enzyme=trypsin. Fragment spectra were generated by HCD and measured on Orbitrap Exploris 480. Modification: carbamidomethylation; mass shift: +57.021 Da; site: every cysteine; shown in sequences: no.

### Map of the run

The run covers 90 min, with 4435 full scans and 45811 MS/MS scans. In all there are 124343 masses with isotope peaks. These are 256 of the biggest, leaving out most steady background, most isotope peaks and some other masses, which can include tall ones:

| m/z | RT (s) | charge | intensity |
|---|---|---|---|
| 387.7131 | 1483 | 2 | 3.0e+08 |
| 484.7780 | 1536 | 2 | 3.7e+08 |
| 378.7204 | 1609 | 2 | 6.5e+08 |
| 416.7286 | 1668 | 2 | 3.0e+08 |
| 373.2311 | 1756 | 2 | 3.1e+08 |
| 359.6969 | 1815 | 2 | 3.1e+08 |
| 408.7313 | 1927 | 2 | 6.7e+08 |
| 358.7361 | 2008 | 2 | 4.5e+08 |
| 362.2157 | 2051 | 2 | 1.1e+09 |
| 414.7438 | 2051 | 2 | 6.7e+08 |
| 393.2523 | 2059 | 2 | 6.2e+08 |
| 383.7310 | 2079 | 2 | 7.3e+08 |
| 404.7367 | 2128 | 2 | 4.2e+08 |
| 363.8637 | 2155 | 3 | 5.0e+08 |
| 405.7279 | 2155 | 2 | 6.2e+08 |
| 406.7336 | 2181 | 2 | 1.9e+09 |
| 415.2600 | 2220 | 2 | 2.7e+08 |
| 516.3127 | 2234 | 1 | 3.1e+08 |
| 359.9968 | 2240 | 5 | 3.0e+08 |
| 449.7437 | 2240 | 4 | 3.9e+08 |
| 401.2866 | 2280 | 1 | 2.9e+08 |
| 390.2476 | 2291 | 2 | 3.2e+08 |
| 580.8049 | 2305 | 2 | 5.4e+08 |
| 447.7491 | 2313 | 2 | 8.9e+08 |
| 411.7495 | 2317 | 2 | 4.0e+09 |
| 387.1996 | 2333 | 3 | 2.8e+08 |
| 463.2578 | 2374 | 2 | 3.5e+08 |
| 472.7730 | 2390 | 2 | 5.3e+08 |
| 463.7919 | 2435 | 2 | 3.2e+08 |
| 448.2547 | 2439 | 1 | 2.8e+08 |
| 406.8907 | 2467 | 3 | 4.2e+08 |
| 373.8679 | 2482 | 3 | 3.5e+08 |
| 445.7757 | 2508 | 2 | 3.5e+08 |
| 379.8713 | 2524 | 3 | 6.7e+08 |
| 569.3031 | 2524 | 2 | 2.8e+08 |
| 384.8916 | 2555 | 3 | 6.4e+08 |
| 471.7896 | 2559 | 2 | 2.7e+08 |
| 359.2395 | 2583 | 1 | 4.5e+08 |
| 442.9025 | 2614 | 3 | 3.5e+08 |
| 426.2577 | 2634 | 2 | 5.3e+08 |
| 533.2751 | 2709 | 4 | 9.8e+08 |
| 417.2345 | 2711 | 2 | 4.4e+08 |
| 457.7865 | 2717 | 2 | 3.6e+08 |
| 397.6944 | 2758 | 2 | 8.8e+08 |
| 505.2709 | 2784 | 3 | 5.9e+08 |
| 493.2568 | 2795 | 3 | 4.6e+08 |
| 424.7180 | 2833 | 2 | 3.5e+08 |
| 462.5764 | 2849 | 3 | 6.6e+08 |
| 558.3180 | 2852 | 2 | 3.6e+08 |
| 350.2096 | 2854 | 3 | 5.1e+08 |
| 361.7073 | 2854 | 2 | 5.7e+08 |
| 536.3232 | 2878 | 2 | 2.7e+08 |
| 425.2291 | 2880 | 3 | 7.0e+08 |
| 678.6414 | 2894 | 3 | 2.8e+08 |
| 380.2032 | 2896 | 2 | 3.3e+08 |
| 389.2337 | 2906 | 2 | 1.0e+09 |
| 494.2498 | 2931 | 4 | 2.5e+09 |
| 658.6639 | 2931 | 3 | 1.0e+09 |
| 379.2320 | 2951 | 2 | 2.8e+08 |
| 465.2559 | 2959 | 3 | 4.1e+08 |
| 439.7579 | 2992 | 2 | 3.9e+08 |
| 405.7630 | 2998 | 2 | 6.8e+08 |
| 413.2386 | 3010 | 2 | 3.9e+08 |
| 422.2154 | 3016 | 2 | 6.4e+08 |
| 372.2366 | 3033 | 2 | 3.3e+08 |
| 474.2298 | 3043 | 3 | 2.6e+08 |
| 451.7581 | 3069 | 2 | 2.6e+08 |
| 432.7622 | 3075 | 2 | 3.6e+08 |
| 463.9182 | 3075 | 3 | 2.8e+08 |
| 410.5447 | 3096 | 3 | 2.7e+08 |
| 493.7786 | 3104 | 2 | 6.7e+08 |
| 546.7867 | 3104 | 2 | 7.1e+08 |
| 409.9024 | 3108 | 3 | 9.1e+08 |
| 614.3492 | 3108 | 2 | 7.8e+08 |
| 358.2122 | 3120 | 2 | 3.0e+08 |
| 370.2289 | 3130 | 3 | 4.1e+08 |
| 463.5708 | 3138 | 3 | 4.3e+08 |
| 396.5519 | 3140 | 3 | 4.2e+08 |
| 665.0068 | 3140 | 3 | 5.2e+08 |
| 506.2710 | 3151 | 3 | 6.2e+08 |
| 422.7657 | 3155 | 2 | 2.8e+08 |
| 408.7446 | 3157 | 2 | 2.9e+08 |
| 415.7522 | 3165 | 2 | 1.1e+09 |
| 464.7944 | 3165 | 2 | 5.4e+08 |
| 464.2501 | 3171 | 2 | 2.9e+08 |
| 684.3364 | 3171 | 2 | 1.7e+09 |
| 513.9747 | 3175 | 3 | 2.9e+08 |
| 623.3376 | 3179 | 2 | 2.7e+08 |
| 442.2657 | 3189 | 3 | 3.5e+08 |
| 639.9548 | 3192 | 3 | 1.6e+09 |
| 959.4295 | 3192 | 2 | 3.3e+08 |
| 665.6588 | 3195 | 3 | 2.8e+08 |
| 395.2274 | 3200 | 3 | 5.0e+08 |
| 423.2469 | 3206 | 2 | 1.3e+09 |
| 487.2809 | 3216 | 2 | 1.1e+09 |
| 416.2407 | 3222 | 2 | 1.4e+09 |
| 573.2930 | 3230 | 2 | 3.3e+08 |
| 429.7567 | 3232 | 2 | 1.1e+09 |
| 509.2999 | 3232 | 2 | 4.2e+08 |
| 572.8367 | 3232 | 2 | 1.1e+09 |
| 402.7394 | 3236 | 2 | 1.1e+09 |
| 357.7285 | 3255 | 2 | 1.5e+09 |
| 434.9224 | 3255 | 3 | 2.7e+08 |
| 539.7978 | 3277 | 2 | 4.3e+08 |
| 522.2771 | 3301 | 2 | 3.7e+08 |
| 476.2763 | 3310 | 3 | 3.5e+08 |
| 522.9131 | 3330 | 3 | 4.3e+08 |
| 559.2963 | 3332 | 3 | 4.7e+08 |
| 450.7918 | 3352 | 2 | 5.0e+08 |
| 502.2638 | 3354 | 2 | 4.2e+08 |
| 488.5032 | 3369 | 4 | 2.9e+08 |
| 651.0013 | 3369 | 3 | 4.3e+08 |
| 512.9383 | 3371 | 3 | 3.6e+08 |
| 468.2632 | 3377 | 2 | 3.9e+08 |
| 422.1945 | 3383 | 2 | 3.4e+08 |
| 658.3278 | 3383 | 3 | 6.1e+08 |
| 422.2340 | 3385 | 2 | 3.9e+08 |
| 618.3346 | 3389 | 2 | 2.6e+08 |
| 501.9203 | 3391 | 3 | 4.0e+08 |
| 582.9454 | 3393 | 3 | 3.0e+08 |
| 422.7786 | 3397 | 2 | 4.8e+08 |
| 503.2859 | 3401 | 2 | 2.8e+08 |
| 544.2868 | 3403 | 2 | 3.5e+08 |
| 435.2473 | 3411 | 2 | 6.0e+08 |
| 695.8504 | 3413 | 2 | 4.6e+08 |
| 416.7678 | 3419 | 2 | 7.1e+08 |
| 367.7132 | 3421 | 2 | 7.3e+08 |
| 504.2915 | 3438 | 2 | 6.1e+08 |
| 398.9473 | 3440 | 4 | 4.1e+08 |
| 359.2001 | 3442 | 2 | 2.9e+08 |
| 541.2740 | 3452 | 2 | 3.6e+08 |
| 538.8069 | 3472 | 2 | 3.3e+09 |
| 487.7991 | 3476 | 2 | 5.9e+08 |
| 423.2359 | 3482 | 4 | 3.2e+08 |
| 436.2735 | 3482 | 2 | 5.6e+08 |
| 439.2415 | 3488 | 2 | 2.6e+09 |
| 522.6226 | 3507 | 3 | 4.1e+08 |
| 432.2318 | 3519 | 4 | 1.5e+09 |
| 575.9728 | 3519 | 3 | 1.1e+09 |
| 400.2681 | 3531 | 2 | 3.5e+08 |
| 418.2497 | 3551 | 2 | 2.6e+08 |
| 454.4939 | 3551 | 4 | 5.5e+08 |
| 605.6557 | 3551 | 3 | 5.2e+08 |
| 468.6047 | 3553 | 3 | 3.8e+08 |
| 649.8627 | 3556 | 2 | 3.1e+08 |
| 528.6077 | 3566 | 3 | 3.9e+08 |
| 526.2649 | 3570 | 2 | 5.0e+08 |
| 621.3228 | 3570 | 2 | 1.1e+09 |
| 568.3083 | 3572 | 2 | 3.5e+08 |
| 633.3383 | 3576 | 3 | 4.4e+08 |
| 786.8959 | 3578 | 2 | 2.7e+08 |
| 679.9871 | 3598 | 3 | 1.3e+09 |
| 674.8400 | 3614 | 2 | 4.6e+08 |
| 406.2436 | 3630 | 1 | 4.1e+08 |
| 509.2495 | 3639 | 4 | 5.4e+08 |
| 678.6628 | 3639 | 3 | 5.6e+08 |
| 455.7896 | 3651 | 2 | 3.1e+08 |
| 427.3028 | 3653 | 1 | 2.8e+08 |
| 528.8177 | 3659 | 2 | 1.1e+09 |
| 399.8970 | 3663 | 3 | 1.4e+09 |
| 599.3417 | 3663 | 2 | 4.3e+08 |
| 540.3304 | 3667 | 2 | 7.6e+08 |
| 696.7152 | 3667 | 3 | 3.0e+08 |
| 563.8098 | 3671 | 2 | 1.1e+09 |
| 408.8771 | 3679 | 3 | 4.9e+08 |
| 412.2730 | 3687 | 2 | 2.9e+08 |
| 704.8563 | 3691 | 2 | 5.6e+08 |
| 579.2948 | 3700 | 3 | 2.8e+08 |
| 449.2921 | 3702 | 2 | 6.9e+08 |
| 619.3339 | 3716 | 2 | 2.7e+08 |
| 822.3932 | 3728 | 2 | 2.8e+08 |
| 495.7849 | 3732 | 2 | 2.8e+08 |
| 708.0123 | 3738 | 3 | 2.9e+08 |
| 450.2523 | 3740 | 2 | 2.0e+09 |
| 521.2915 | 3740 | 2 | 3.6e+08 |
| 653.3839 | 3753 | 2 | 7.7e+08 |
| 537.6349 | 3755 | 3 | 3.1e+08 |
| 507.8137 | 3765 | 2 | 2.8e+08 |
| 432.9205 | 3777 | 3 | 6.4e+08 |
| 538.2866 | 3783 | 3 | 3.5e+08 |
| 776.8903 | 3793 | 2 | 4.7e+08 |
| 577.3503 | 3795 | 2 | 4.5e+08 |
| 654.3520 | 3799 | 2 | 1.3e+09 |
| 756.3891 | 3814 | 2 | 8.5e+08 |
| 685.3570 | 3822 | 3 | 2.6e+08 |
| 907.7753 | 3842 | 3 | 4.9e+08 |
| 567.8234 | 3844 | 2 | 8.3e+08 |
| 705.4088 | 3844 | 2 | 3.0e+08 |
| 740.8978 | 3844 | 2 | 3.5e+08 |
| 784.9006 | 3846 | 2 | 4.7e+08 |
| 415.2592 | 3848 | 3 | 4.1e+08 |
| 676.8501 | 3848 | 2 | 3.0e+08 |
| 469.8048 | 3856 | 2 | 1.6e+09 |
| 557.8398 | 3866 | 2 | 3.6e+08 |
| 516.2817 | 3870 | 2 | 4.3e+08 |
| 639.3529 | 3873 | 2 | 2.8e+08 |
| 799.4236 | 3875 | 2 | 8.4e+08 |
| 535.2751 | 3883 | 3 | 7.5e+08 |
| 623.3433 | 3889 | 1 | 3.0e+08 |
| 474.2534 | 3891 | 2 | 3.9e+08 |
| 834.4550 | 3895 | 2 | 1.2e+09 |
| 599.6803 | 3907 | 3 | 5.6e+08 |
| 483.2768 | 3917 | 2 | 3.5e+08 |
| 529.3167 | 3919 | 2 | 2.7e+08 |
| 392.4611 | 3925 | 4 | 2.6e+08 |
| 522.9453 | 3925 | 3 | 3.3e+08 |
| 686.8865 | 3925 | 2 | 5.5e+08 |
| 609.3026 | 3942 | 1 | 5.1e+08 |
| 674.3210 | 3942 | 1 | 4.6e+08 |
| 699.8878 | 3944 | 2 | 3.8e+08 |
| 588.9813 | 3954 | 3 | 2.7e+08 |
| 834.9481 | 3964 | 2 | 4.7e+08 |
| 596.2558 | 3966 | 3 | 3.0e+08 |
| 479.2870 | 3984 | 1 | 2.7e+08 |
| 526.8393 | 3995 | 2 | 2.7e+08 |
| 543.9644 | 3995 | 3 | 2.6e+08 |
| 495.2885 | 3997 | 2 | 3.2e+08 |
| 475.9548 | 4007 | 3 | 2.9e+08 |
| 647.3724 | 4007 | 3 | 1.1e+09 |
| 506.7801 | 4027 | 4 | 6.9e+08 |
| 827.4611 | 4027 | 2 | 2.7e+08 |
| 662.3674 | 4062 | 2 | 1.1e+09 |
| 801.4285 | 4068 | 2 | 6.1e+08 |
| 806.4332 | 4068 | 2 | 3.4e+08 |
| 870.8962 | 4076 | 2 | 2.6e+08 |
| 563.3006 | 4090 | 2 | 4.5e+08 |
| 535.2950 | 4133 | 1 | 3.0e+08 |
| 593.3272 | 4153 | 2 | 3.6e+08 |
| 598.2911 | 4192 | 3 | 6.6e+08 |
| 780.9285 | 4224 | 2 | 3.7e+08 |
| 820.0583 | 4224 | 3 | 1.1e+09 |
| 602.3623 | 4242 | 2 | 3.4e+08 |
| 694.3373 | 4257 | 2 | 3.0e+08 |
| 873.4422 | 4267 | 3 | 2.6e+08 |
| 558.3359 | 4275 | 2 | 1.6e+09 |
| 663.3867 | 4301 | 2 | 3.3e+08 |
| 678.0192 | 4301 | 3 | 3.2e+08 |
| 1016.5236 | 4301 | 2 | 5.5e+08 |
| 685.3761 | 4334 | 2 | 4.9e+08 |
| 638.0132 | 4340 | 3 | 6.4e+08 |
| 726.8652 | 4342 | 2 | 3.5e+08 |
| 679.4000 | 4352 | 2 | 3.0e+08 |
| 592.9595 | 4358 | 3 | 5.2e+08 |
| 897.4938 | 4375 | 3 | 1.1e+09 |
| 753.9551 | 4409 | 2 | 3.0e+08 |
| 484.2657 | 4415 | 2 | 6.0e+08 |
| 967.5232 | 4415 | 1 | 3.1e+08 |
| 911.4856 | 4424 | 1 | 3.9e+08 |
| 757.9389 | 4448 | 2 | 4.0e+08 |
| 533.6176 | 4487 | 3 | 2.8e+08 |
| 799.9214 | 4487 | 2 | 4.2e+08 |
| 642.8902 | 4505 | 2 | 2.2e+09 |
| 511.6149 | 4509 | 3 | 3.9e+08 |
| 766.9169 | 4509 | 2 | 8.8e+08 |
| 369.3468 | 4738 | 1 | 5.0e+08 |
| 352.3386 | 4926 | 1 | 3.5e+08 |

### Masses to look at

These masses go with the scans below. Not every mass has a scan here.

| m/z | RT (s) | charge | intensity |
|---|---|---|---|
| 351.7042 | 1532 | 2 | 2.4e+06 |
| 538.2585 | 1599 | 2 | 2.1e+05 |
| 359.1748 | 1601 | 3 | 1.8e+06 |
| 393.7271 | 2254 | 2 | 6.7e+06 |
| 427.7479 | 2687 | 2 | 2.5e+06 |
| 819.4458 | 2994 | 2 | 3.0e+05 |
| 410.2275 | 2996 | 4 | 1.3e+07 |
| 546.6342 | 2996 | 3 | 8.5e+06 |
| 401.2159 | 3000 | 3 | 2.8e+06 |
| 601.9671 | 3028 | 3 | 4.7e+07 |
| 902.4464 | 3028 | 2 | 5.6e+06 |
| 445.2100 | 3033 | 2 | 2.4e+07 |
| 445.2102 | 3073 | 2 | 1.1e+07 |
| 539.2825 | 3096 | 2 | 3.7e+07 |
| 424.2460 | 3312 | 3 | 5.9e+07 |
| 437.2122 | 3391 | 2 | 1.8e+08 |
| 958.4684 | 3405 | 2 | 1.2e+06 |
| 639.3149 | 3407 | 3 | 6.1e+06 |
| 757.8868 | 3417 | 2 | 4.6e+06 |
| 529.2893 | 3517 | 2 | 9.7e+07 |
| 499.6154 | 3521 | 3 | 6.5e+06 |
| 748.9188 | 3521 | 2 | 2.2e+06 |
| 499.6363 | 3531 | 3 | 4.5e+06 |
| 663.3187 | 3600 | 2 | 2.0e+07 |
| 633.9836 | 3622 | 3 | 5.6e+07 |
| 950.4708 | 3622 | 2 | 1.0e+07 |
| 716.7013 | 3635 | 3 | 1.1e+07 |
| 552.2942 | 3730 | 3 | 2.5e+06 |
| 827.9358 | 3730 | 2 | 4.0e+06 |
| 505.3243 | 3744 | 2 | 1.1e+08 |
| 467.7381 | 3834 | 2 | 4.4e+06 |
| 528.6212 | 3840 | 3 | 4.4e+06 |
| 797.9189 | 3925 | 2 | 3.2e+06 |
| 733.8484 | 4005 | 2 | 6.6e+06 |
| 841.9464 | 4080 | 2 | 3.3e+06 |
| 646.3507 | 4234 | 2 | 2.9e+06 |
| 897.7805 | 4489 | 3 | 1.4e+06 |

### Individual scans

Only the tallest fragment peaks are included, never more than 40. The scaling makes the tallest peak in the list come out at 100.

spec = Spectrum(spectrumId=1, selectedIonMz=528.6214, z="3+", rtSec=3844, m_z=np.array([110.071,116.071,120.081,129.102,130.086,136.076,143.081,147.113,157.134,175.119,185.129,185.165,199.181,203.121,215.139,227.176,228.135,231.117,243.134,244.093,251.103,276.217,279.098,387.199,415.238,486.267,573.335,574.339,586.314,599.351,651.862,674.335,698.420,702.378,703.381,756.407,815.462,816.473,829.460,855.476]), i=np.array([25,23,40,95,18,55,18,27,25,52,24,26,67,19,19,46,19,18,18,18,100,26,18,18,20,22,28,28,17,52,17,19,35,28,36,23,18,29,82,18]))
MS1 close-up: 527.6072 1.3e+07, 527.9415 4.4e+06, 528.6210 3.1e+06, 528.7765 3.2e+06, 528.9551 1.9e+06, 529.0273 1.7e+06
What it could be:
1. STLNEALVMDHLLK, 0.60
2. another sequence or form, 0.40
Peak annotations: y1 = 147.113; y6 = 756.407; y7 = 855.476; y1-18 = 129.102; y1-17 = 130.086; imm. H = 110.071

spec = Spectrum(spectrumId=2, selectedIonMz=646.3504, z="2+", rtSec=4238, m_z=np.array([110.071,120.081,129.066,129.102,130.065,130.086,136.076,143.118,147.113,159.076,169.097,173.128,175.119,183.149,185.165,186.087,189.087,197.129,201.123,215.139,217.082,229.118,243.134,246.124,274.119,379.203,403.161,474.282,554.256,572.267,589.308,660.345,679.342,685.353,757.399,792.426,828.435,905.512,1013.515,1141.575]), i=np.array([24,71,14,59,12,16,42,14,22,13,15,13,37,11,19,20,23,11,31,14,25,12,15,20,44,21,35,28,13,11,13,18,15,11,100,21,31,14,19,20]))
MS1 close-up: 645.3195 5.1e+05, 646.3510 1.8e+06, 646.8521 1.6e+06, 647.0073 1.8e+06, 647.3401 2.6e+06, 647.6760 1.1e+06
What it could be:
1. VSAELLDFIER, 0.90
Peak annotations: y1 = 175.119; y5 = 679.342; y6 = 792.426; y7 = 905.512; b2-18 = 169.097; imm. F = 120.081

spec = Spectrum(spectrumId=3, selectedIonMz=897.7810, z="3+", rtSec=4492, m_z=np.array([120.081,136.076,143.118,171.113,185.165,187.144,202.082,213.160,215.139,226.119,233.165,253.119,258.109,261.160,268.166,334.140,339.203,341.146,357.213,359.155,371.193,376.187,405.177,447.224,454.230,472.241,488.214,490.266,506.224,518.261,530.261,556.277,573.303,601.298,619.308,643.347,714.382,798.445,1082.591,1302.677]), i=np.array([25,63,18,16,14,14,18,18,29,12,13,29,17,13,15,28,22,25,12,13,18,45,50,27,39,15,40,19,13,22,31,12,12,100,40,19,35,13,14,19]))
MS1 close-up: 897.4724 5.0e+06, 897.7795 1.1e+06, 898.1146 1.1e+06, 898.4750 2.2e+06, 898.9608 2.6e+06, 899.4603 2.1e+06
What it could be: no peptide assigned

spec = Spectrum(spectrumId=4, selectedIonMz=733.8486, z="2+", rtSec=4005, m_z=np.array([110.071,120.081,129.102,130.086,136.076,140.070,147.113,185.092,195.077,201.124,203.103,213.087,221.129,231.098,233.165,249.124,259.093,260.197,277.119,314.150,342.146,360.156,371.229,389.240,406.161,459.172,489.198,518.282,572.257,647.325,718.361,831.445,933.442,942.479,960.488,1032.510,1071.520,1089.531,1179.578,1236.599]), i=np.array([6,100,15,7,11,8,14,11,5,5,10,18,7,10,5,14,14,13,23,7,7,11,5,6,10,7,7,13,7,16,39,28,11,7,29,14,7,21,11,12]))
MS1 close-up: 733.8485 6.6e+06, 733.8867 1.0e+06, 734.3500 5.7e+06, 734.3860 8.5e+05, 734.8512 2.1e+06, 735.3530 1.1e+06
What it could be:
1. ETFEELAEEELK, 0.99
Peak annotations: y1 = 147.113; y2 = 260.197; y3 = 389.240; y4 = 518.282; y5 = 647.325; y6 = 718.361; y7 = 831.445; y8 = 960.488; y9 = 1089.531; y10 = 1236.599; b2 = 231.098; y1-18 = 129.102; y1-17 = 130.086; y3-18 = 371.229; y8-18 = 942.479; y9-18 = 1071.520; b2-18 = 213.087; b3-18 = 360.156; b4-18 = 489.198; a2 = 203.103; int TF-28 = 221.129; int TF = 249.124; int EE = 259.093; int FE = 277.119; int FEE = 406.161; int AEEE = 459.172; imm. F = 120.081

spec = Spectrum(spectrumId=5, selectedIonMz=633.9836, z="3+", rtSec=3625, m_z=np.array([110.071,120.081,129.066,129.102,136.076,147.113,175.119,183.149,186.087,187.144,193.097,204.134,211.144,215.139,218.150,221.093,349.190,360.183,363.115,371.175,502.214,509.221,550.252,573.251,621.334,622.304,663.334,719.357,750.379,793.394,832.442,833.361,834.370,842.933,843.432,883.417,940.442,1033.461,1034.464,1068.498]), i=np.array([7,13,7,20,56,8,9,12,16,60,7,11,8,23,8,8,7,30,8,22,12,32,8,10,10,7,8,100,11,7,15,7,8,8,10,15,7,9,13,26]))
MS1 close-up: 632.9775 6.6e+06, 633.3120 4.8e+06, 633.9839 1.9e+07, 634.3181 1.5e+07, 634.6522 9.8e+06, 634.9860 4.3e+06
What it could be:
1. KYEELGYGQLPICMAK, 0.99
Peak annotations: y1 = 147.113; y2 = 218.150; y3 = 349.190; y4 = 509.221; y5 = 622.304; y6 = 719.357; y6^2 = 360.183; y7 = 832.442; b4 = 550.252; b5 = 663.334; b7 = 883.417; b8 = 940.442; b9 = 1068.498; y1-18 = 129.102; int LP-28 = 183.149; int GQ = 186.087; int GY-28 = 193.097; int LP = 211.144; int GY = 221.093; int CMA = 363.115; int PIC = 371.175; int PICM = 502.214; int PICMA = 573.251; imm. Y = 136.076

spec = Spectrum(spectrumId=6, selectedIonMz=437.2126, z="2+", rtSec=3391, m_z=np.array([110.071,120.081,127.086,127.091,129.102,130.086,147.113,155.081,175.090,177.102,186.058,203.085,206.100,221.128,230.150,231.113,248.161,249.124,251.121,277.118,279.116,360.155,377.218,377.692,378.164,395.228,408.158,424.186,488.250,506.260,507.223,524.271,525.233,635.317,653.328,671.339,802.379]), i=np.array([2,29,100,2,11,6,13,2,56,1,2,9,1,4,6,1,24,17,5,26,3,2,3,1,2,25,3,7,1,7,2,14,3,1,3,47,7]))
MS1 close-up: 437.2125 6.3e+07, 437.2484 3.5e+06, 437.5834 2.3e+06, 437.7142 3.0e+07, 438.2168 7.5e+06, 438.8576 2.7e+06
What it could be:
1. AMFEFTK, 0.99
Peak annotations: y1 = 147.113; y2 = 248.161; y3 = 395.228; y4 = 524.271; y5 = 671.339; y6 = 802.379; b2 = 203.085; y1-18 = 129.102; y1-17 = 130.086; y2-18 = 230.150; y3-18 = 377.218; y4-18 = 506.260; y5-18 = 653.328; a2 = 175.090; int FT-28 = 221.128; int FT-18 = 231.113; int FT = 249.124; int MF-28 = 251.121; int FE = 277.118; int MF = 279.116; int EFT-18 = 360.155; int EFT = 378.164; int MFE = 408.158; int FEF = 424.186; int FEFT = 525.233; imm. F = 120.081

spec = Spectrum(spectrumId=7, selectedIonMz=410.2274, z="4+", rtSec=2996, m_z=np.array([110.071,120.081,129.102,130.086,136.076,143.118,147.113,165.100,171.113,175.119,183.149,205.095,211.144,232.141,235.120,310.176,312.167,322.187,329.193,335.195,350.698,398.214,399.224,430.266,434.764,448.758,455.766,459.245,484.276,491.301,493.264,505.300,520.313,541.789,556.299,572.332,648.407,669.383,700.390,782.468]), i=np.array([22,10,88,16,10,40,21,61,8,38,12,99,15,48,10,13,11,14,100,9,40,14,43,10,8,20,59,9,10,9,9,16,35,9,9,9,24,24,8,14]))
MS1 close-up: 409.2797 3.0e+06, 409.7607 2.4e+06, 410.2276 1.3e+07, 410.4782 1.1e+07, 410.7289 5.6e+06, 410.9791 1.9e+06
What it could be:
1. LPHIAHIQVADNPGR, 0.99
Peak annotations: y1 = 175.119; y2 = 232.141; y3 = 329.193; y3^2 = 165.100; b2 = 211.144; b6 = 669.383; b6^2 = 335.195; b7 = 782.468; b8^2 = 455.766; b9^2 = 505.300; b11^3 = 399.224; y3-17 = 312.167; a2 = 183.149; int VA-28 = 143.118; int VA = 171.113; int PH = 235.120; int HIA = 322.187; int HIAH = 459.245; int PHIAH = 556.299; imm. H = 110.071

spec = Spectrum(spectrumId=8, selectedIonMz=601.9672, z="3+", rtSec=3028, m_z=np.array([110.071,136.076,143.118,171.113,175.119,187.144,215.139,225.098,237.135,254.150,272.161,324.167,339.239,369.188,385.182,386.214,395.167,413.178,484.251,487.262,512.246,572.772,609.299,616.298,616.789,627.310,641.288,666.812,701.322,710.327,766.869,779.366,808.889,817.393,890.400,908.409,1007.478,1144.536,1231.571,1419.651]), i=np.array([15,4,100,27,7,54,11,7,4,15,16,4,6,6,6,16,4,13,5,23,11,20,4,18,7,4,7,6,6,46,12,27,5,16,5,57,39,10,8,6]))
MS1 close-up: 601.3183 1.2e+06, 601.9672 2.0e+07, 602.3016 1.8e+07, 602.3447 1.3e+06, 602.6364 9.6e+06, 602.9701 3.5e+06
What it could be:
1. GITISTSHVEYETPNR, 0.99
Peak annotations: y1 = 175.119; y3 = 386.214; y4 = 487.262; y5 = 616.298; y6 = 779.366; y7 = 908.409; y8 = 1007.478; y9 = 1144.536; y9^2 = 572.772; y10 = 1231.571; y11^2 = 666.812; y12 = 1419.651; y12^2 = 710.327; y13^2 = 766.869; y14^2 = 817.393; b2 = 171.113; b3 = 272.161; y3-17 = 369.188; y7-18 = 890.400; y12-18^2 = 701.322; b3-18 = 254.150; a2 = 143.118; int IT-28 = 187.144; int IT = 215.139; int SH = 225.098; int HV = 237.135; int SHV = 324.167; int STSH = 413.178; imm. H = 110.071; imm. Y = 136.076

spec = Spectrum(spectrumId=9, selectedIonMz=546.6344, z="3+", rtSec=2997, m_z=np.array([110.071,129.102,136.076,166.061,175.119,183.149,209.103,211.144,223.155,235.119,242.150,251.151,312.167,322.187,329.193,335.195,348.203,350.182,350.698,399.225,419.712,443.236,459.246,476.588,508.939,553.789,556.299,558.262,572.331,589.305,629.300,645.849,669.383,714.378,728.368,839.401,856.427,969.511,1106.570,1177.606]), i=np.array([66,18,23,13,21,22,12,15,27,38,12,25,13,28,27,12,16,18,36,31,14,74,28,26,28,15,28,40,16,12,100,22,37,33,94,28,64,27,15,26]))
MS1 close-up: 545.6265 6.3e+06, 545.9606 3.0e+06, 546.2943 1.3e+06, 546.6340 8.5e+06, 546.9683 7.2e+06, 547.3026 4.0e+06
Same neutral mass as scan 7, in a different charge state and at about the same time. Recurring here: that scan's b2, b6, b6^2, y1 and y3.
What it could be:
1. LPHIAHIQVADNPGR, 0.99
Peak annotations: y1 = 175.119; y3 = 329.193; y4 = 443.236; y5 = 558.262; y6 = 629.300; y7 = 728.368; y8 = 856.427; y9 = 969.511; y10 = 1106.570; y10^2 = 553.789; y11 = 1177.606; y11^2 = 589.305; y12^2 = 645.849; y13^2 = 714.378; y13^3 = 476.588; y14^3 = 508.939; b2 = 211.144; b3 = 348.203; b6 = 669.383; b6^2 = 335.195; y3-17 = 312.167; y8-17 = 839.401; y8-18^2 = 419.712; a2 = 183.149; int AH = 209.103; int HI-28 = 223.155; int PH = 235.119; int IQ = 242.150; int HI = 251.151; int HIA = 322.187; int HIAH = 459.246; int PHIAH = 556.299; imm. H = 110.071

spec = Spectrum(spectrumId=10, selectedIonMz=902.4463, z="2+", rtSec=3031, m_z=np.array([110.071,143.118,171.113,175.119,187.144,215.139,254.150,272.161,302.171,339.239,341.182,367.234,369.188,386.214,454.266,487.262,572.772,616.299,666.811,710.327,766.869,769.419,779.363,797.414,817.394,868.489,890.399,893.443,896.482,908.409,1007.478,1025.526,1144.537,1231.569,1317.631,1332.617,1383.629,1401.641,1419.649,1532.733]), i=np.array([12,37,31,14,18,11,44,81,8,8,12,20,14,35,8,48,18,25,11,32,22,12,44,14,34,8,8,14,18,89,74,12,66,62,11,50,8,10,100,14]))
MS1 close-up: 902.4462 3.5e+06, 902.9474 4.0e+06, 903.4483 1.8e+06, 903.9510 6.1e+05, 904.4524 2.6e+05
The same neutral mass as scan 8, at another charge and at about the same time. The peaks in common include scan 8's y9, y9^2, y10, y11^2, y12, y12^2, y13^2 and y14^2.
What it could be:
1. GITISTSHVEYETPNR, 0.99
Peak annotations: y1 = 175.119; y3 = 386.214; y4 = 487.262; y5 = 616.299; y6 = 779.363; y7 = 908.409; y8 = 1007.478; y9 = 1144.537; y9^2 = 572.772; y10 = 1231.569; y11 = 1332.617; y11^2 = 666.811; y12 = 1419.649; y12^2 = 710.327; y13 = 1532.733; y13^2 = 766.869; y14^2 = 817.394; b2 = 171.113; b3 = 272.161; b8 = 797.414; b9 = 896.482; b10 = 1025.526; b12 = 1317.631; y3-17 = 369.188; y7-18 = 890.399; y12-18 = 1401.641; b3-18 = 254.150; b4-18 = 367.234; b5-18 = 454.266; a2 = 143.118; a8 = 769.419; a9 = 868.489; prec-18^2 = 893.443; int IT-28 = 187.144; int IT = 215.139; int TIS = 302.171; imm. H = 110.071

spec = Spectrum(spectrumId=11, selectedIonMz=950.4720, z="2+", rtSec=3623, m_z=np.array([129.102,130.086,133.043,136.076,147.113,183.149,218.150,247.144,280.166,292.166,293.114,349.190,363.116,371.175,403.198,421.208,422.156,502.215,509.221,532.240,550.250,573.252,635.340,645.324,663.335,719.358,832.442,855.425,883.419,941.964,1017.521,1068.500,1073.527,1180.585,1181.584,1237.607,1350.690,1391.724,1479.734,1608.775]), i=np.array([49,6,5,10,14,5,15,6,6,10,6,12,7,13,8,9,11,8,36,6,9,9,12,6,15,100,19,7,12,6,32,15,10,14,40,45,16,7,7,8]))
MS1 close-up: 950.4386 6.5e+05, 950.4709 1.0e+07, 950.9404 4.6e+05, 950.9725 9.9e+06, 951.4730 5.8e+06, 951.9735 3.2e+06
The same neutral mass as scan 5, at another charge and at about the same time. Shared peaks include scan 5's b7, b9, y1, y2, y3, y4, y6 and y7.
What it could be:
1. KYEELGYGQLPICMAK, 0.99
Peak annotations: y1 = 147.113; y2 = 218.150; y3 = 349.190; y4 = 509.221; y6 = 719.358; y7 = 832.442; y9 = 1017.521; y10 = 1180.585; y11 = 1237.607; y12 = 1350.690; y13 = 1479.734; y14 = 1608.775; b2 = 292.166; b3 = 421.208; b4 = 550.250; b5 = 663.335; b7 = 883.419; b9 = 1068.500; b10 = 1181.584; b12 = 1391.724; y1-18 = 129.102; y1-17 = 130.086; b3-18 = 403.198; b4-18 = 532.240; b5-18 = 645.324; a5 = 635.340; a7 = 855.425; prec-17^2 = 941.964; int YE = 293.114; int CMA = 363.116; int PIC = 371.175; int YEE = 422.156; int PICM = 502.215; int PICMA = 573.252; imm. C(cam) = 133.043; imm. Y = 136.076

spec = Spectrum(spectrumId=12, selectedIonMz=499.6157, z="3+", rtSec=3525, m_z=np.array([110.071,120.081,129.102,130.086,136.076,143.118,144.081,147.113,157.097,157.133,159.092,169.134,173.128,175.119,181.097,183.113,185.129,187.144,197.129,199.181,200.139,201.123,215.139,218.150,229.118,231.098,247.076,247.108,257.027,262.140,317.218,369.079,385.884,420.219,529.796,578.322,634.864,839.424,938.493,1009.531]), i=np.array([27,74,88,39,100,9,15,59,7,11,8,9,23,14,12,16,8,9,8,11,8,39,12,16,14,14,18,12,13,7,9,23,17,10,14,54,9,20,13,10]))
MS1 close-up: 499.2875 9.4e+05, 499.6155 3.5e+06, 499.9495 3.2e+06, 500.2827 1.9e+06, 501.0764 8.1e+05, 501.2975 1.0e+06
What it could be:
1. EVLPVDRLEEVAK, 0.99
Peak annotations: y1 = 147.113; y2 = 218.150; y3 = 317.218; y9^2 = 529.796; y10^2 = 578.322; y10^3 = 385.884; y11^2 = 634.864; b2 = 229.118; y1-18 = 129.102; y1-17 = 130.086; y2-18 = 200.139; a2 = 201.123

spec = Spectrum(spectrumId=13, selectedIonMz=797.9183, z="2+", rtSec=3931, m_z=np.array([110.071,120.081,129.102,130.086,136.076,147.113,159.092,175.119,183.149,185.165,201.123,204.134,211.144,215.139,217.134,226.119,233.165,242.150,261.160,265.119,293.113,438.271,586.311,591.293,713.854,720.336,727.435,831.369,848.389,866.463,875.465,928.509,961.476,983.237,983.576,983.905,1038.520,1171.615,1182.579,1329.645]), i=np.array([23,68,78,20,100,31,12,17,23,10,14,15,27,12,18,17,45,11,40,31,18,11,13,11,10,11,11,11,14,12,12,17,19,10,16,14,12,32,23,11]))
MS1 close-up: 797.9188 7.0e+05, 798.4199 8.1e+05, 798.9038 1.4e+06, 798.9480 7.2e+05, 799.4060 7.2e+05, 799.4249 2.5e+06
What it could be:
1. IFYPLIQEGQAMGK, 0.99
Peak annotations: y1 = 147.113; y2 = 204.134; y6 = 591.293; y7 = 720.336; y8 = 848.389; y9 = 961.476; y11 = 1171.615; y11^2 = 586.311; b2 = 261.160; y1-18 = 129.102; y1-17 = 130.086; y8-17 = 831.369; a2 = 233.165; int PL-28 = 183.149; int PL = 211.144; int IQ = 242.150; imm. F = 120.081; imm. Y = 136.076

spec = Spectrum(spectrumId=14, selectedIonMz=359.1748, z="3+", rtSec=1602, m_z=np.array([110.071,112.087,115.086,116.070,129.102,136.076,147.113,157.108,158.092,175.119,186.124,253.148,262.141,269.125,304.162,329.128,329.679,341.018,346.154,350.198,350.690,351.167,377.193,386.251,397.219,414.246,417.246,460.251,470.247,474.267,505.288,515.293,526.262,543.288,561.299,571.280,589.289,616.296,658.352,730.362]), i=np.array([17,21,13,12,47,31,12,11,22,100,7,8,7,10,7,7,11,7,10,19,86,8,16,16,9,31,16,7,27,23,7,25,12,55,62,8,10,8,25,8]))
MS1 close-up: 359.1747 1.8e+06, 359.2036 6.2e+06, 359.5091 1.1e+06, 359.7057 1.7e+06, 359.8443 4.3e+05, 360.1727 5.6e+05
What it could be:
1. KGCPYGTHR, 0.99
Peak annotations: y1 = 175.119; y4 = 470.247; y6 = 730.362; b2 = 186.124; b3 = 346.154; y1-18 = 157.108; y1-17 = 158.092; b3-17 = 329.128; imm. H = 110.071; imm. R-17 = 112.087; imm. Y = 136.076

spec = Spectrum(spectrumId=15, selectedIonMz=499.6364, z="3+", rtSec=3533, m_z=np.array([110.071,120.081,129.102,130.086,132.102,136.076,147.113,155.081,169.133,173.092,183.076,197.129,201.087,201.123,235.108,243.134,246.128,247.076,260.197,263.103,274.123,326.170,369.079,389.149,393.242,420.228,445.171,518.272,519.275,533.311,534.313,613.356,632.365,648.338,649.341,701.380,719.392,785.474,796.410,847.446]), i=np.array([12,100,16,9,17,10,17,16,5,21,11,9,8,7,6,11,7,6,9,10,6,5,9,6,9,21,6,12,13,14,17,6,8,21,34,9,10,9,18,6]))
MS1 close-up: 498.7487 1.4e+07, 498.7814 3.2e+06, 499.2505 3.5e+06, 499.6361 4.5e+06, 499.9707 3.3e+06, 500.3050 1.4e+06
What it could be:
1. LKEEIVPVEIVTK, 0.90
Peak annotations: y1 = 147.113; y7 = 785.474; y7^2 = 393.242; b5 = 613.356; y1-18 = 129.102; y1-17 = 130.086

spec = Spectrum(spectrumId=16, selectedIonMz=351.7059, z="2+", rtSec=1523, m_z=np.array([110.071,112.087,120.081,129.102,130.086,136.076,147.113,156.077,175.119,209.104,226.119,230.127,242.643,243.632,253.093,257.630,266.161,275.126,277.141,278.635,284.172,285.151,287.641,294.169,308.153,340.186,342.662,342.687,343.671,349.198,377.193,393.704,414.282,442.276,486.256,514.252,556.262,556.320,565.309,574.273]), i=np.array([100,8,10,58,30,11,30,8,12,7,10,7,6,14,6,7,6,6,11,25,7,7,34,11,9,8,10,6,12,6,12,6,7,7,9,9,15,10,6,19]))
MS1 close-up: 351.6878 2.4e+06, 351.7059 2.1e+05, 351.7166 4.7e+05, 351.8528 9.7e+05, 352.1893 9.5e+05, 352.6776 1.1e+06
What it could be: unidentified

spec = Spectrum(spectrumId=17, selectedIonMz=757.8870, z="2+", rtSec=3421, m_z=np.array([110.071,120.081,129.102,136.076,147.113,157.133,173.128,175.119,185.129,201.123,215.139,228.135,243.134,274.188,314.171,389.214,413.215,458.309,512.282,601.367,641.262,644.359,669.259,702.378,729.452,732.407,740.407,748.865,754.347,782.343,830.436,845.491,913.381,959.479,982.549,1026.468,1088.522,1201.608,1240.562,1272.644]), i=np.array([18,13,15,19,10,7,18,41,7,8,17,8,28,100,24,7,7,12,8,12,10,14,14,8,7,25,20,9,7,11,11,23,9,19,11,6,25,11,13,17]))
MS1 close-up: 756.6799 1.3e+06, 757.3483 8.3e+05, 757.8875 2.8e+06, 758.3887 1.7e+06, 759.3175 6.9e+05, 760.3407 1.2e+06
What it could be:
1. IEALEEQEDGLIR, 0.99
Peak annotations: y1 = 175.119; y4 = 458.309; y6 = 702.378; y7 = 830.436; y8 = 959.479; y9 = 1088.522; y10 = 1201.608; y11 = 1272.644; b2 = 243.134; b3 = 314.171; a2 = 215.139

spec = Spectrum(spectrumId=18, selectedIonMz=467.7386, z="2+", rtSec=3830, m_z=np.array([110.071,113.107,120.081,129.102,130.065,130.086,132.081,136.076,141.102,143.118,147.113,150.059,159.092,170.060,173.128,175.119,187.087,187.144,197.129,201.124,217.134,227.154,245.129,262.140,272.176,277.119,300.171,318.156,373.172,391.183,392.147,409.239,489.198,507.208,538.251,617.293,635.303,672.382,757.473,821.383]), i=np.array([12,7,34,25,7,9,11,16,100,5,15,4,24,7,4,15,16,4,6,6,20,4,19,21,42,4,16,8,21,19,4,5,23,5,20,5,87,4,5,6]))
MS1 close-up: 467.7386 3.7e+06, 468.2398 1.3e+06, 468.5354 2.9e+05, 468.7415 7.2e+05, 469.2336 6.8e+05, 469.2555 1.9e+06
What it could be:
1. IWPFEDK, 0.99
Peak annotations: y1 = 147.113; y2 = 262.140; y3 = 391.183; y4 = 538.251; y5 = 635.303; y5^2 = 318.156; y6 = 821.383; b2 = 300.171; y1-18 = 129.102; y1-17 = 130.086; y3-18 = 373.172; y5-18 = 617.293; a2 = 272.176; int PF-28 = 217.134; int PF = 245.129; int FE = 277.119; int FED = 392.147; int PFED = 489.198; imm. F = 120.081; imm. W = 159.092

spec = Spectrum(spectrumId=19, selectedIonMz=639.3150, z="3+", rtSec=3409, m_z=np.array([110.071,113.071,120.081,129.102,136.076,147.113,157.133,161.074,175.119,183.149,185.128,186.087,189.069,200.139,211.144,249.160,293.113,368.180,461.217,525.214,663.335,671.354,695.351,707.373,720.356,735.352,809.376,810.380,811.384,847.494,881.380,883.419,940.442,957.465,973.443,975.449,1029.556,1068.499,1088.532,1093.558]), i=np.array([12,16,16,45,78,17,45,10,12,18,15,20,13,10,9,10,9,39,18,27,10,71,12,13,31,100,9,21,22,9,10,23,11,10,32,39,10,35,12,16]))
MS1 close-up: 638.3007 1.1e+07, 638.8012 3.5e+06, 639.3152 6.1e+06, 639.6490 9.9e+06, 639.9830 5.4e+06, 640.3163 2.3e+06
Against scan 11, the neutral mass is about 15.99 Da heavier. Recurring here: that scan's b5, b7, b9 and y1. Shifted by that mass: scan 11's y4 to 525.214, y6 to 735.352.
What it could be:
1. KYEELGYGQLPICM[Oxidation]AK, 0.99
Peak annotations: y1 = 147.113; y4 = 525.214; y6 = 735.352; y6^2 = 368.180; b5 = 663.335; b6 = 720.356; b7 = 883.419; b8 = 940.442; b9 = 1068.499; y1-18 = 129.102; y2-18 = 200.139; y4-64 = 461.217; y6-64 = 671.354; imm. Y = 136.076

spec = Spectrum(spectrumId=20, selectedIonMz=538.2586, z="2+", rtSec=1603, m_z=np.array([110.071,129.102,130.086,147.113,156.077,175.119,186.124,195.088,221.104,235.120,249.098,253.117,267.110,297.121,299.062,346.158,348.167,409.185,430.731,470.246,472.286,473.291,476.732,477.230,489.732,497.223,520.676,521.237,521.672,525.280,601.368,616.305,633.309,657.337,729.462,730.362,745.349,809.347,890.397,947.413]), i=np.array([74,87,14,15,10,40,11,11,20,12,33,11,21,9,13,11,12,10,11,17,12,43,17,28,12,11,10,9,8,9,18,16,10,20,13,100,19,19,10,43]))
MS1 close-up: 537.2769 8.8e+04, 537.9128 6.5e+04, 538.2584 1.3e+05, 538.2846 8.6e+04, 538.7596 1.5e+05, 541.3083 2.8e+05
The same neutral mass as scan 14, at another charge and at about the same time. Shared peaks include scan 14's b2, b3, y1, y4 and y6.
What it could be:
1. KGCPYGTHR, 0.99
Peak annotations: y1 = 175.119; y4 = 470.246; y5 = 633.309; y6 = 730.362; y7 = 890.397; y8 = 947.413; b2 = 186.124; b3 = 346.158; imm. H = 110.071

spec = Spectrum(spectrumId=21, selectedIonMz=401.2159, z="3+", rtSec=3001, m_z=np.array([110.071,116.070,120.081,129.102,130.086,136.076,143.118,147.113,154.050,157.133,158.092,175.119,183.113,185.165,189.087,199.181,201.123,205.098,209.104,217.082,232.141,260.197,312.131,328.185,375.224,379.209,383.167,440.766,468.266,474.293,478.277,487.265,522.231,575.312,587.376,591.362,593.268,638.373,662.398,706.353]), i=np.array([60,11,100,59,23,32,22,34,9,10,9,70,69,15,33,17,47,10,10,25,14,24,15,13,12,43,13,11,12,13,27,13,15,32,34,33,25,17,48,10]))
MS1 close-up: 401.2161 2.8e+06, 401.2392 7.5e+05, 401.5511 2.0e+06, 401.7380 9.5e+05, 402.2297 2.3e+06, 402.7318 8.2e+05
What it could be:
1. EVSSHALVFGR, 0.99
Peak annotations: y1 = 175.119; y2 = 232.141; y3 = 379.209; y4 = 478.277; y5 = 591.362; y6 = 662.398; y9^2 = 487.265; y1-17 = 158.092; b5-18 = 522.231; b6-18 = 593.268; b7-18 = 706.353; a2 = 201.123; int FG = 205.098; int HA = 209.104; int SSH = 312.131; int SSHA = 383.167; imm. H = 110.071; imm. F = 120.081

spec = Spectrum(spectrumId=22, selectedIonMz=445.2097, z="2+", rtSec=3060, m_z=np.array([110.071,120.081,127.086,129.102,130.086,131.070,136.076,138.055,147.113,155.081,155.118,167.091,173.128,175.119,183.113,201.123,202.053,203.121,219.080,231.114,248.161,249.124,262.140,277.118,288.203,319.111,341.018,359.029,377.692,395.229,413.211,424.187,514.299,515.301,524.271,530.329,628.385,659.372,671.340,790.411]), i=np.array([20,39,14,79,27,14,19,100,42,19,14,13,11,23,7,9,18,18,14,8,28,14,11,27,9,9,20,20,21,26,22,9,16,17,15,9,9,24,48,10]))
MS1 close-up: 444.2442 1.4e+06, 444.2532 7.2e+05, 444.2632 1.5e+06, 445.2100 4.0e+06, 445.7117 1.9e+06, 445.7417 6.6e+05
Against scan 6, this peptide measures about 15.99 Da heavier. The peaks in common include that scan's y1, y2, y3, y4 and y5. Moved by the same mass: scan 6's b2 to 219.080.
What it could be:
1. AM[Oxidation]FEFTK, 0.99
Peak annotations: y1 = 147.113; y2 = 248.161; y3 = 395.229; y4 = 524.271; y5 = 671.340; b2 = 219.080; y1-18 = 129.102; y1-17 = 130.086; b2-64 = 155.081; prec-64^2 = 413.211; int FEF = 424.187; imm. F = 120.081

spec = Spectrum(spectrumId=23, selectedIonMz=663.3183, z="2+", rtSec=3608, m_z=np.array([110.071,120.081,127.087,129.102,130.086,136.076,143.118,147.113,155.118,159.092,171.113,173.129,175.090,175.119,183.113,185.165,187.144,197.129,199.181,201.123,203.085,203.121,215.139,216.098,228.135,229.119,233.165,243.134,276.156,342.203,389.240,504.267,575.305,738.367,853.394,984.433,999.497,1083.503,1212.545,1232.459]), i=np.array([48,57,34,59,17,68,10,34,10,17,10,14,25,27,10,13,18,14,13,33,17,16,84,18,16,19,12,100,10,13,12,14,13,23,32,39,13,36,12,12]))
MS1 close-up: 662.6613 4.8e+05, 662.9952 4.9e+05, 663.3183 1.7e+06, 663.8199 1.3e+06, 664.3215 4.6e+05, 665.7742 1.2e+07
What it could be:
1. IEVMDYADLEK, 0.99
Peak annotations: y1 = 147.113; y2 = 276.156; y3 = 389.240; y4 = 504.267; y5 = 575.305; y6 = 738.367; y7 = 853.394; y8 = 984.433; y9 = 1083.503; y10 = 1212.545; b2 = 243.134; b3 = 342.203; y1-18 = 129.102; y1-17 = 130.086; a2 = 215.139; int EV-28 = 201.123; int EV = 229.119; imm. Y = 136.076

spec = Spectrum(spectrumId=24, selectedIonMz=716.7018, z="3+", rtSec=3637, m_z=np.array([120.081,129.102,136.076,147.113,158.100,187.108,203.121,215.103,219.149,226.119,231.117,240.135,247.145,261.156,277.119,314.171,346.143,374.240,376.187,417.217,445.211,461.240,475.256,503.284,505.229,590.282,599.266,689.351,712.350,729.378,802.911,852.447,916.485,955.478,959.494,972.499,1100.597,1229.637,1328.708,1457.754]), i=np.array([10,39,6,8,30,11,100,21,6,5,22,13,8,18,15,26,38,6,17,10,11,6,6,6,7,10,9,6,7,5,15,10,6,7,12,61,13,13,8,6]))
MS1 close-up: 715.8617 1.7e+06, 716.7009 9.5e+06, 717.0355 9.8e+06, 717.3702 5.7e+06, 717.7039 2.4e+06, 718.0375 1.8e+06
What it could be:
1. MVDVVFEVEKPATAEEINK, 0.99
Peak annotations: y1 = 147.113; y2 = 261.156; y3 = 374.240; y4 = 503.284; y9 = 972.499; y10 = 1100.597; y11 = 1229.637; y12 = 1328.708; y13 = 1457.754; y13^2 = 729.378; y14^2 = 802.911; y15^2 = 852.447; y17^2 = 959.494; b2 = 231.117; b3 = 346.143; b4 = 445.211; y1-18 = 129.102; y9-17 = 955.478; a2 = 203.121; a4 = 417.217; int VD-28 = 187.108; int VD = 215.103; int VF-28 = 219.149; int VF = 247.145; int FE = 277.119; int VDV = 314.171; int VFE = 376.187; int DVVF = 461.240; int VVFE = 475.256; int FEVE = 505.229; int PATAEE = 599.266; imm. F = 120.081

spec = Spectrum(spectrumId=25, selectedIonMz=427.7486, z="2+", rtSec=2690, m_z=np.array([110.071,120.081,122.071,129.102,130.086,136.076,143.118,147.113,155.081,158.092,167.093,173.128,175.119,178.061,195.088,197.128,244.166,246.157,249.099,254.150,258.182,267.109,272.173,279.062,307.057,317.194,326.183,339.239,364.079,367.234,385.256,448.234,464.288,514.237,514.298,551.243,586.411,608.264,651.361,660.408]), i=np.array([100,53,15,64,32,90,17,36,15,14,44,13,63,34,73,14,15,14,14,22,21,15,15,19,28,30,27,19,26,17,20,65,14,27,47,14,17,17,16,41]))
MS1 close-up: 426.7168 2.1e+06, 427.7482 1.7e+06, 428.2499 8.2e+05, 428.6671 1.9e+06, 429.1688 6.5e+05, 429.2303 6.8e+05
What it could be:
1. GHPVGLFK, 0.95
Peak annotations: y1 = 147.113; y4 = 464.288; y6 = 660.408; b2 = 195.088; b5 = 448.234; y1-18 = 129.102; y1-17 = 130.086; a2 = 167.093; int PVG = 254.150; int PVGL = 367.234; imm. H = 110.071; imm. F = 120.081

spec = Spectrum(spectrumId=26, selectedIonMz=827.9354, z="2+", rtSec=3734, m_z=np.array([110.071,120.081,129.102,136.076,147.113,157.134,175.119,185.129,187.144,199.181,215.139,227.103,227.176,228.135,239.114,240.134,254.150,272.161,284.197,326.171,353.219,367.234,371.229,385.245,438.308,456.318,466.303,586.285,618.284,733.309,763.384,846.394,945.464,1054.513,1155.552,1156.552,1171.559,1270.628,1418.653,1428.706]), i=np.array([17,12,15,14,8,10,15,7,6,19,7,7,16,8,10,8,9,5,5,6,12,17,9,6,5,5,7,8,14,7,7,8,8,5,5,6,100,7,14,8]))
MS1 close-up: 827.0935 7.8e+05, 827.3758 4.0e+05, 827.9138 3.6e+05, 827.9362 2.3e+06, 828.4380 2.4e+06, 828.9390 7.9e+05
What it could be:
1. ILGTVPEVIDQAEDR, 0.99
Peak annotations: y1 = 175.119; y5 = 618.284; y6 = 733.309; y7 = 846.394; y8 = 945.464; y10 = 1171.559; y10^2 = 586.285; y11 = 1270.628; y13 = 1428.706; b2 = 227.176; b3 = 284.197; b4 = 385.245; b4-18 = 367.234; b5-18 = 466.303; a2 = 199.181; int PE = 227.103; int LGT-18 = 254.150; int LGT = 272.161; int VPE = 326.171; int LGTV = 371.229

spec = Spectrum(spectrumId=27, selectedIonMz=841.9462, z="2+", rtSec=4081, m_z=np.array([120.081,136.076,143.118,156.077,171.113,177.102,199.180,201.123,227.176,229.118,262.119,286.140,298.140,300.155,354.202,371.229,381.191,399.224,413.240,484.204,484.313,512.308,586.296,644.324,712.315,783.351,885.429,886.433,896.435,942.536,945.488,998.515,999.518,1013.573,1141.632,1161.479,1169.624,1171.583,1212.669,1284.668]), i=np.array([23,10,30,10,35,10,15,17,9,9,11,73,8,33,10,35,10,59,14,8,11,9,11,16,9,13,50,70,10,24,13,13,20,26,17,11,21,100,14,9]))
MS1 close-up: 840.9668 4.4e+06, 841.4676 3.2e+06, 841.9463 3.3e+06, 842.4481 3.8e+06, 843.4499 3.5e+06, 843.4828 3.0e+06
What it could be:
1. GIDIIPEAGEVEALEK, 0.90
Peak annotations: y9 = 945.488; y11 = 1171.583; y11^2 = 586.296; y12 = 1284.668; b2 = 171.113; b3 = 286.140; b4 = 399.224; b5 = 512.308; y3-18 = 371.229; a2 = 143.118; a5 = 484.313; int II-28 = 199.180; int ID-28 = 201.123; int II = 227.176; int ID = 229.118; int PEA = 298.140; int VEA = 300.155; int VEAL = 413.240; int PEAGE = 484.204

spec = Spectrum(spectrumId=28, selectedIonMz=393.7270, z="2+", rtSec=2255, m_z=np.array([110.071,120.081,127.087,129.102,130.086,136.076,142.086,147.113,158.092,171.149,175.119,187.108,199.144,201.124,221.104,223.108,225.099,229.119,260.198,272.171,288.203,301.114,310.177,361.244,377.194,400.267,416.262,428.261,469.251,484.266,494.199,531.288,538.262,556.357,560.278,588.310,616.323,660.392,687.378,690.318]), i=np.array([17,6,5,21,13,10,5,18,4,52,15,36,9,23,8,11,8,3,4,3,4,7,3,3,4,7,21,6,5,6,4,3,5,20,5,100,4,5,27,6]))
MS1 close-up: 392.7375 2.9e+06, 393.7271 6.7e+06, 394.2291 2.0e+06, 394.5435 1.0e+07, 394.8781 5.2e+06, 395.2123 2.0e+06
What it could be:
1. VVGDQIR, 0.90
2. VVGDQLR, 0.10
Peak annotations, taking the likeliest candidate: y1 = 175.119; y2 = 288.203; y3 = 416.262; y4 = 531.288; y5 = 588.310; y6 = 687.378; b2 = 199.144; y1-17 = 158.092; a2 = 171.149; int GDQ = 301.114

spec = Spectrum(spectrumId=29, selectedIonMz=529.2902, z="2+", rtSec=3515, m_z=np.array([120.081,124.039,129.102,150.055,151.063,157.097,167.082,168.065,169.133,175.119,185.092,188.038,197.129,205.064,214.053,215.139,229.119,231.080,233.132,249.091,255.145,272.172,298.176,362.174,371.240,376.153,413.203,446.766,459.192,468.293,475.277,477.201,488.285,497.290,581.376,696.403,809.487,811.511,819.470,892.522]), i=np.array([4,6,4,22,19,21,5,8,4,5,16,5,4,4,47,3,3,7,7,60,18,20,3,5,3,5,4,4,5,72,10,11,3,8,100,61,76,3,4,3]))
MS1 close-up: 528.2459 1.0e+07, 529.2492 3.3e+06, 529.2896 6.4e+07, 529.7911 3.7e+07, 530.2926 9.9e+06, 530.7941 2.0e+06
What it could be:
1. TM[Oxidation]IDLPVPR, 0.99
Peak annotations: y1 = 175.119; y2 = 272.172; y3 = 371.240; y4 = 468.293; y5 = 581.376; y6 = 696.403; y7 = 809.487; b2 = 249.091; b3 = 362.174; b4 = 477.201; y2-17 = 255.145; y8-64 = 892.522; b2-64 = 185.092; b2-18 = 231.080; b3-64 = 298.176; b4-64 = 413.203; b4-18 = 459.192; prec-64^2 = 497.290; int PV-28 = 169.133; int PV = 197.129; int ID = 229.119; int M[Oxidation]ID = 376.153

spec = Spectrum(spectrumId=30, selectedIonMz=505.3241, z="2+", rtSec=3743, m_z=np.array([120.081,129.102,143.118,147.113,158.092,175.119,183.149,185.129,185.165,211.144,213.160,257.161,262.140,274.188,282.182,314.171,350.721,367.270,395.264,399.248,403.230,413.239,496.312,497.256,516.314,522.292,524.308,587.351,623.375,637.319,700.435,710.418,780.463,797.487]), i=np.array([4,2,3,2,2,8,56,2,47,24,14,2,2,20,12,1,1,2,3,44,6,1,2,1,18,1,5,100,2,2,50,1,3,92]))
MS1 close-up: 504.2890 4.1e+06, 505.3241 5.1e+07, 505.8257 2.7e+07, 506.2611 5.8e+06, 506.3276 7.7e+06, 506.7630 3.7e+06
What it could be:
1. IVPLALEVR, 0.99
Peak annotations: y1 = 175.119; y2 = 274.188; y3 = 403.230; y4 = 516.314; y5 = 587.351; y6 = 700.435; y6^2 = 350.721; y7 = 797.487; y7^2 = 399.248; b2 = 213.160; y1-17 = 158.092; y2-17 = 257.161; y7-17 = 780.463; a2 = 185.165; int PL-28 = 183.149; int LA = 185.129; int PL = 211.144; int PLA = 282.182; int ALE = 314.171; int PLAL = 395.264; int ALEV = 413.239; int PLALE = 524.308; int PLALEV = 623.375

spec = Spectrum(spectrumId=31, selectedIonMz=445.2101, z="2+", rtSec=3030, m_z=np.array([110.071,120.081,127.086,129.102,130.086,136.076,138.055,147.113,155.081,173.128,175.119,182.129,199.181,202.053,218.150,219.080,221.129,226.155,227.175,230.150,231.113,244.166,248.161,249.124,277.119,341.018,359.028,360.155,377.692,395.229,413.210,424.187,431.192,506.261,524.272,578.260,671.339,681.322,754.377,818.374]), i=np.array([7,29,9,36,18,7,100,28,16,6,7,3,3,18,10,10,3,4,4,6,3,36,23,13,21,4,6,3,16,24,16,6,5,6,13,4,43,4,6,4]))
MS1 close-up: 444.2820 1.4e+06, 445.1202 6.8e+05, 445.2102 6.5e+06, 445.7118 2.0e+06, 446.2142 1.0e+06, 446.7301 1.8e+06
The same precursor as scan 22. Recurring here: that scan's b2, y1, y2, y3, y4 and y5.
What it could be:
1. AM[Oxidation]FEFTK, 0.99
Peak annotations: y1 = 147.113; y2 = 248.161; y3 = 395.229; y4 = 524.272; y5 = 671.339; y6 = 818.374; b2 = 219.080; y1-18 = 129.102; y1-17 = 130.086; y2-18 = 230.150; y4-18 = 506.261; y6-64 = 754.377; b2-64 = 155.081; b4-64 = 431.192; b5-64 = 578.260; prec-64^2 = 413.210; int FEF = 424.187; imm. F = 120.081

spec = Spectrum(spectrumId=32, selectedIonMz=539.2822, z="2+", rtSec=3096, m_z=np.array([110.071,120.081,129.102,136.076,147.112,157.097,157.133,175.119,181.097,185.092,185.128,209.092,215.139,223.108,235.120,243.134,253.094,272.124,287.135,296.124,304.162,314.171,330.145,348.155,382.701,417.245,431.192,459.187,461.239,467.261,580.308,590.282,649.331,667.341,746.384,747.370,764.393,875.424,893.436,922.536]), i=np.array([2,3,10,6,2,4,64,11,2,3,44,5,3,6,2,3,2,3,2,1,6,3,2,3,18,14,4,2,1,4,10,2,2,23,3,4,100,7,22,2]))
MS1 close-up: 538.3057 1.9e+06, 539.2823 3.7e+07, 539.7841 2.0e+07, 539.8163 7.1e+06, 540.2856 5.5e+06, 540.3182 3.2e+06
What it could be:
1. ALEPSYLER, 0.99
Peak annotations: y1 = 175.119; y2 = 304.162; y3 = 417.245; y4 = 580.308; y5 = 667.341; y6 = 764.393; y6^2 = 382.701; y7 = 893.436; b2 = 185.128; b3 = 314.171; y2-17 = 287.135; y5-18 = 649.331; y6-18 = 746.384; y6-17 = 747.370; y7-18 = 875.424; a2 = 157.133; int PS-28 = 157.097; int PS = 185.092; int LE-28 = 215.139; int LE = 243.134; int PSY-18 = 330.145; int PSY = 348.155; int PSYL = 461.239; int PSYLE = 590.282; imm. Y = 136.076

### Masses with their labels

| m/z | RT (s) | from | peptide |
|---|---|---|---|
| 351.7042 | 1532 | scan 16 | unknown |
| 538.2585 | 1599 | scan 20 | KGCPYGTHR |
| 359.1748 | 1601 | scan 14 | KGCPYGTHR |
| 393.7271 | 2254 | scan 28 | VVGDQIR |
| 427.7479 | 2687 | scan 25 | GHPVGLFK |
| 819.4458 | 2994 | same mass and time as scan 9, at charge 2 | LPHIAHIQVADNPGR |
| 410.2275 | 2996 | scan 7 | LPHIAHIQVADNPGR |
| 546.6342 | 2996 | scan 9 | LPHIAHIQVADNPGR |
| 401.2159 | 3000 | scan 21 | EVSSHALVFGR |
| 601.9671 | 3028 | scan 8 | GITISTSHVEYETPNR |
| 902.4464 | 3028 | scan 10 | GITISTSHVEYETPNR |
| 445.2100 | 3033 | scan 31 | AM[Oxidation]FEFTK |
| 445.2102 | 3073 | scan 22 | AM[Oxidation]FEFTK |
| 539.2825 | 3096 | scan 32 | ALEPSYLER |
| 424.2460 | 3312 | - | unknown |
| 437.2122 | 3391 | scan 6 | AMFEFTK |
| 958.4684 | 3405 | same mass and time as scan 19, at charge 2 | KYEELGYGQLPICM[Oxidation]AK |
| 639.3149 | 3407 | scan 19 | KYEELGYGQLPICM[Oxidation]AK |
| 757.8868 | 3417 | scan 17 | IEALEEQEDGLIR |
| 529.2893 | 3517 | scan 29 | TM[Oxidation]IDLPVPR |
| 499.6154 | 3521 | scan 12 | EVLPVDRLEEVAK |
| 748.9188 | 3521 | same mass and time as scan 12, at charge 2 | EVLPVDRLEEVAK |
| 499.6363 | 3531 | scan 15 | LKEEIVPVEIVTK |
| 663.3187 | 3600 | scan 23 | IEVMDYADLEK |
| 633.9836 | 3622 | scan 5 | KYEELGYGQLPICMAK |
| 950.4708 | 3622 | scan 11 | KYEELGYGQLPICMAK |
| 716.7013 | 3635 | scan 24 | MVDVVFEVEKPATAEEINK |
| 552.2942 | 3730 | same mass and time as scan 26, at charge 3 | ILGTVPEVIDQAEDR |
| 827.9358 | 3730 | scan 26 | ILGTVPEVIDQAEDR |
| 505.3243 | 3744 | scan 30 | IVPLALEVR |
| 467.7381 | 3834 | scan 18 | IWPFEDK |
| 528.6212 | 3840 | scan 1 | STLNEALVMDHLLK (uncertain) |
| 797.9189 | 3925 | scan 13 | IFYPLIQEGQAMGK |
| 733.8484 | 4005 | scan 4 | ETFEELAEEELK |
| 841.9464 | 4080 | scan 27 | GIDIIPEAGEVEALEK |
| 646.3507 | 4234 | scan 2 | VSAELLDFIER |
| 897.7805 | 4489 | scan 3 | unknown |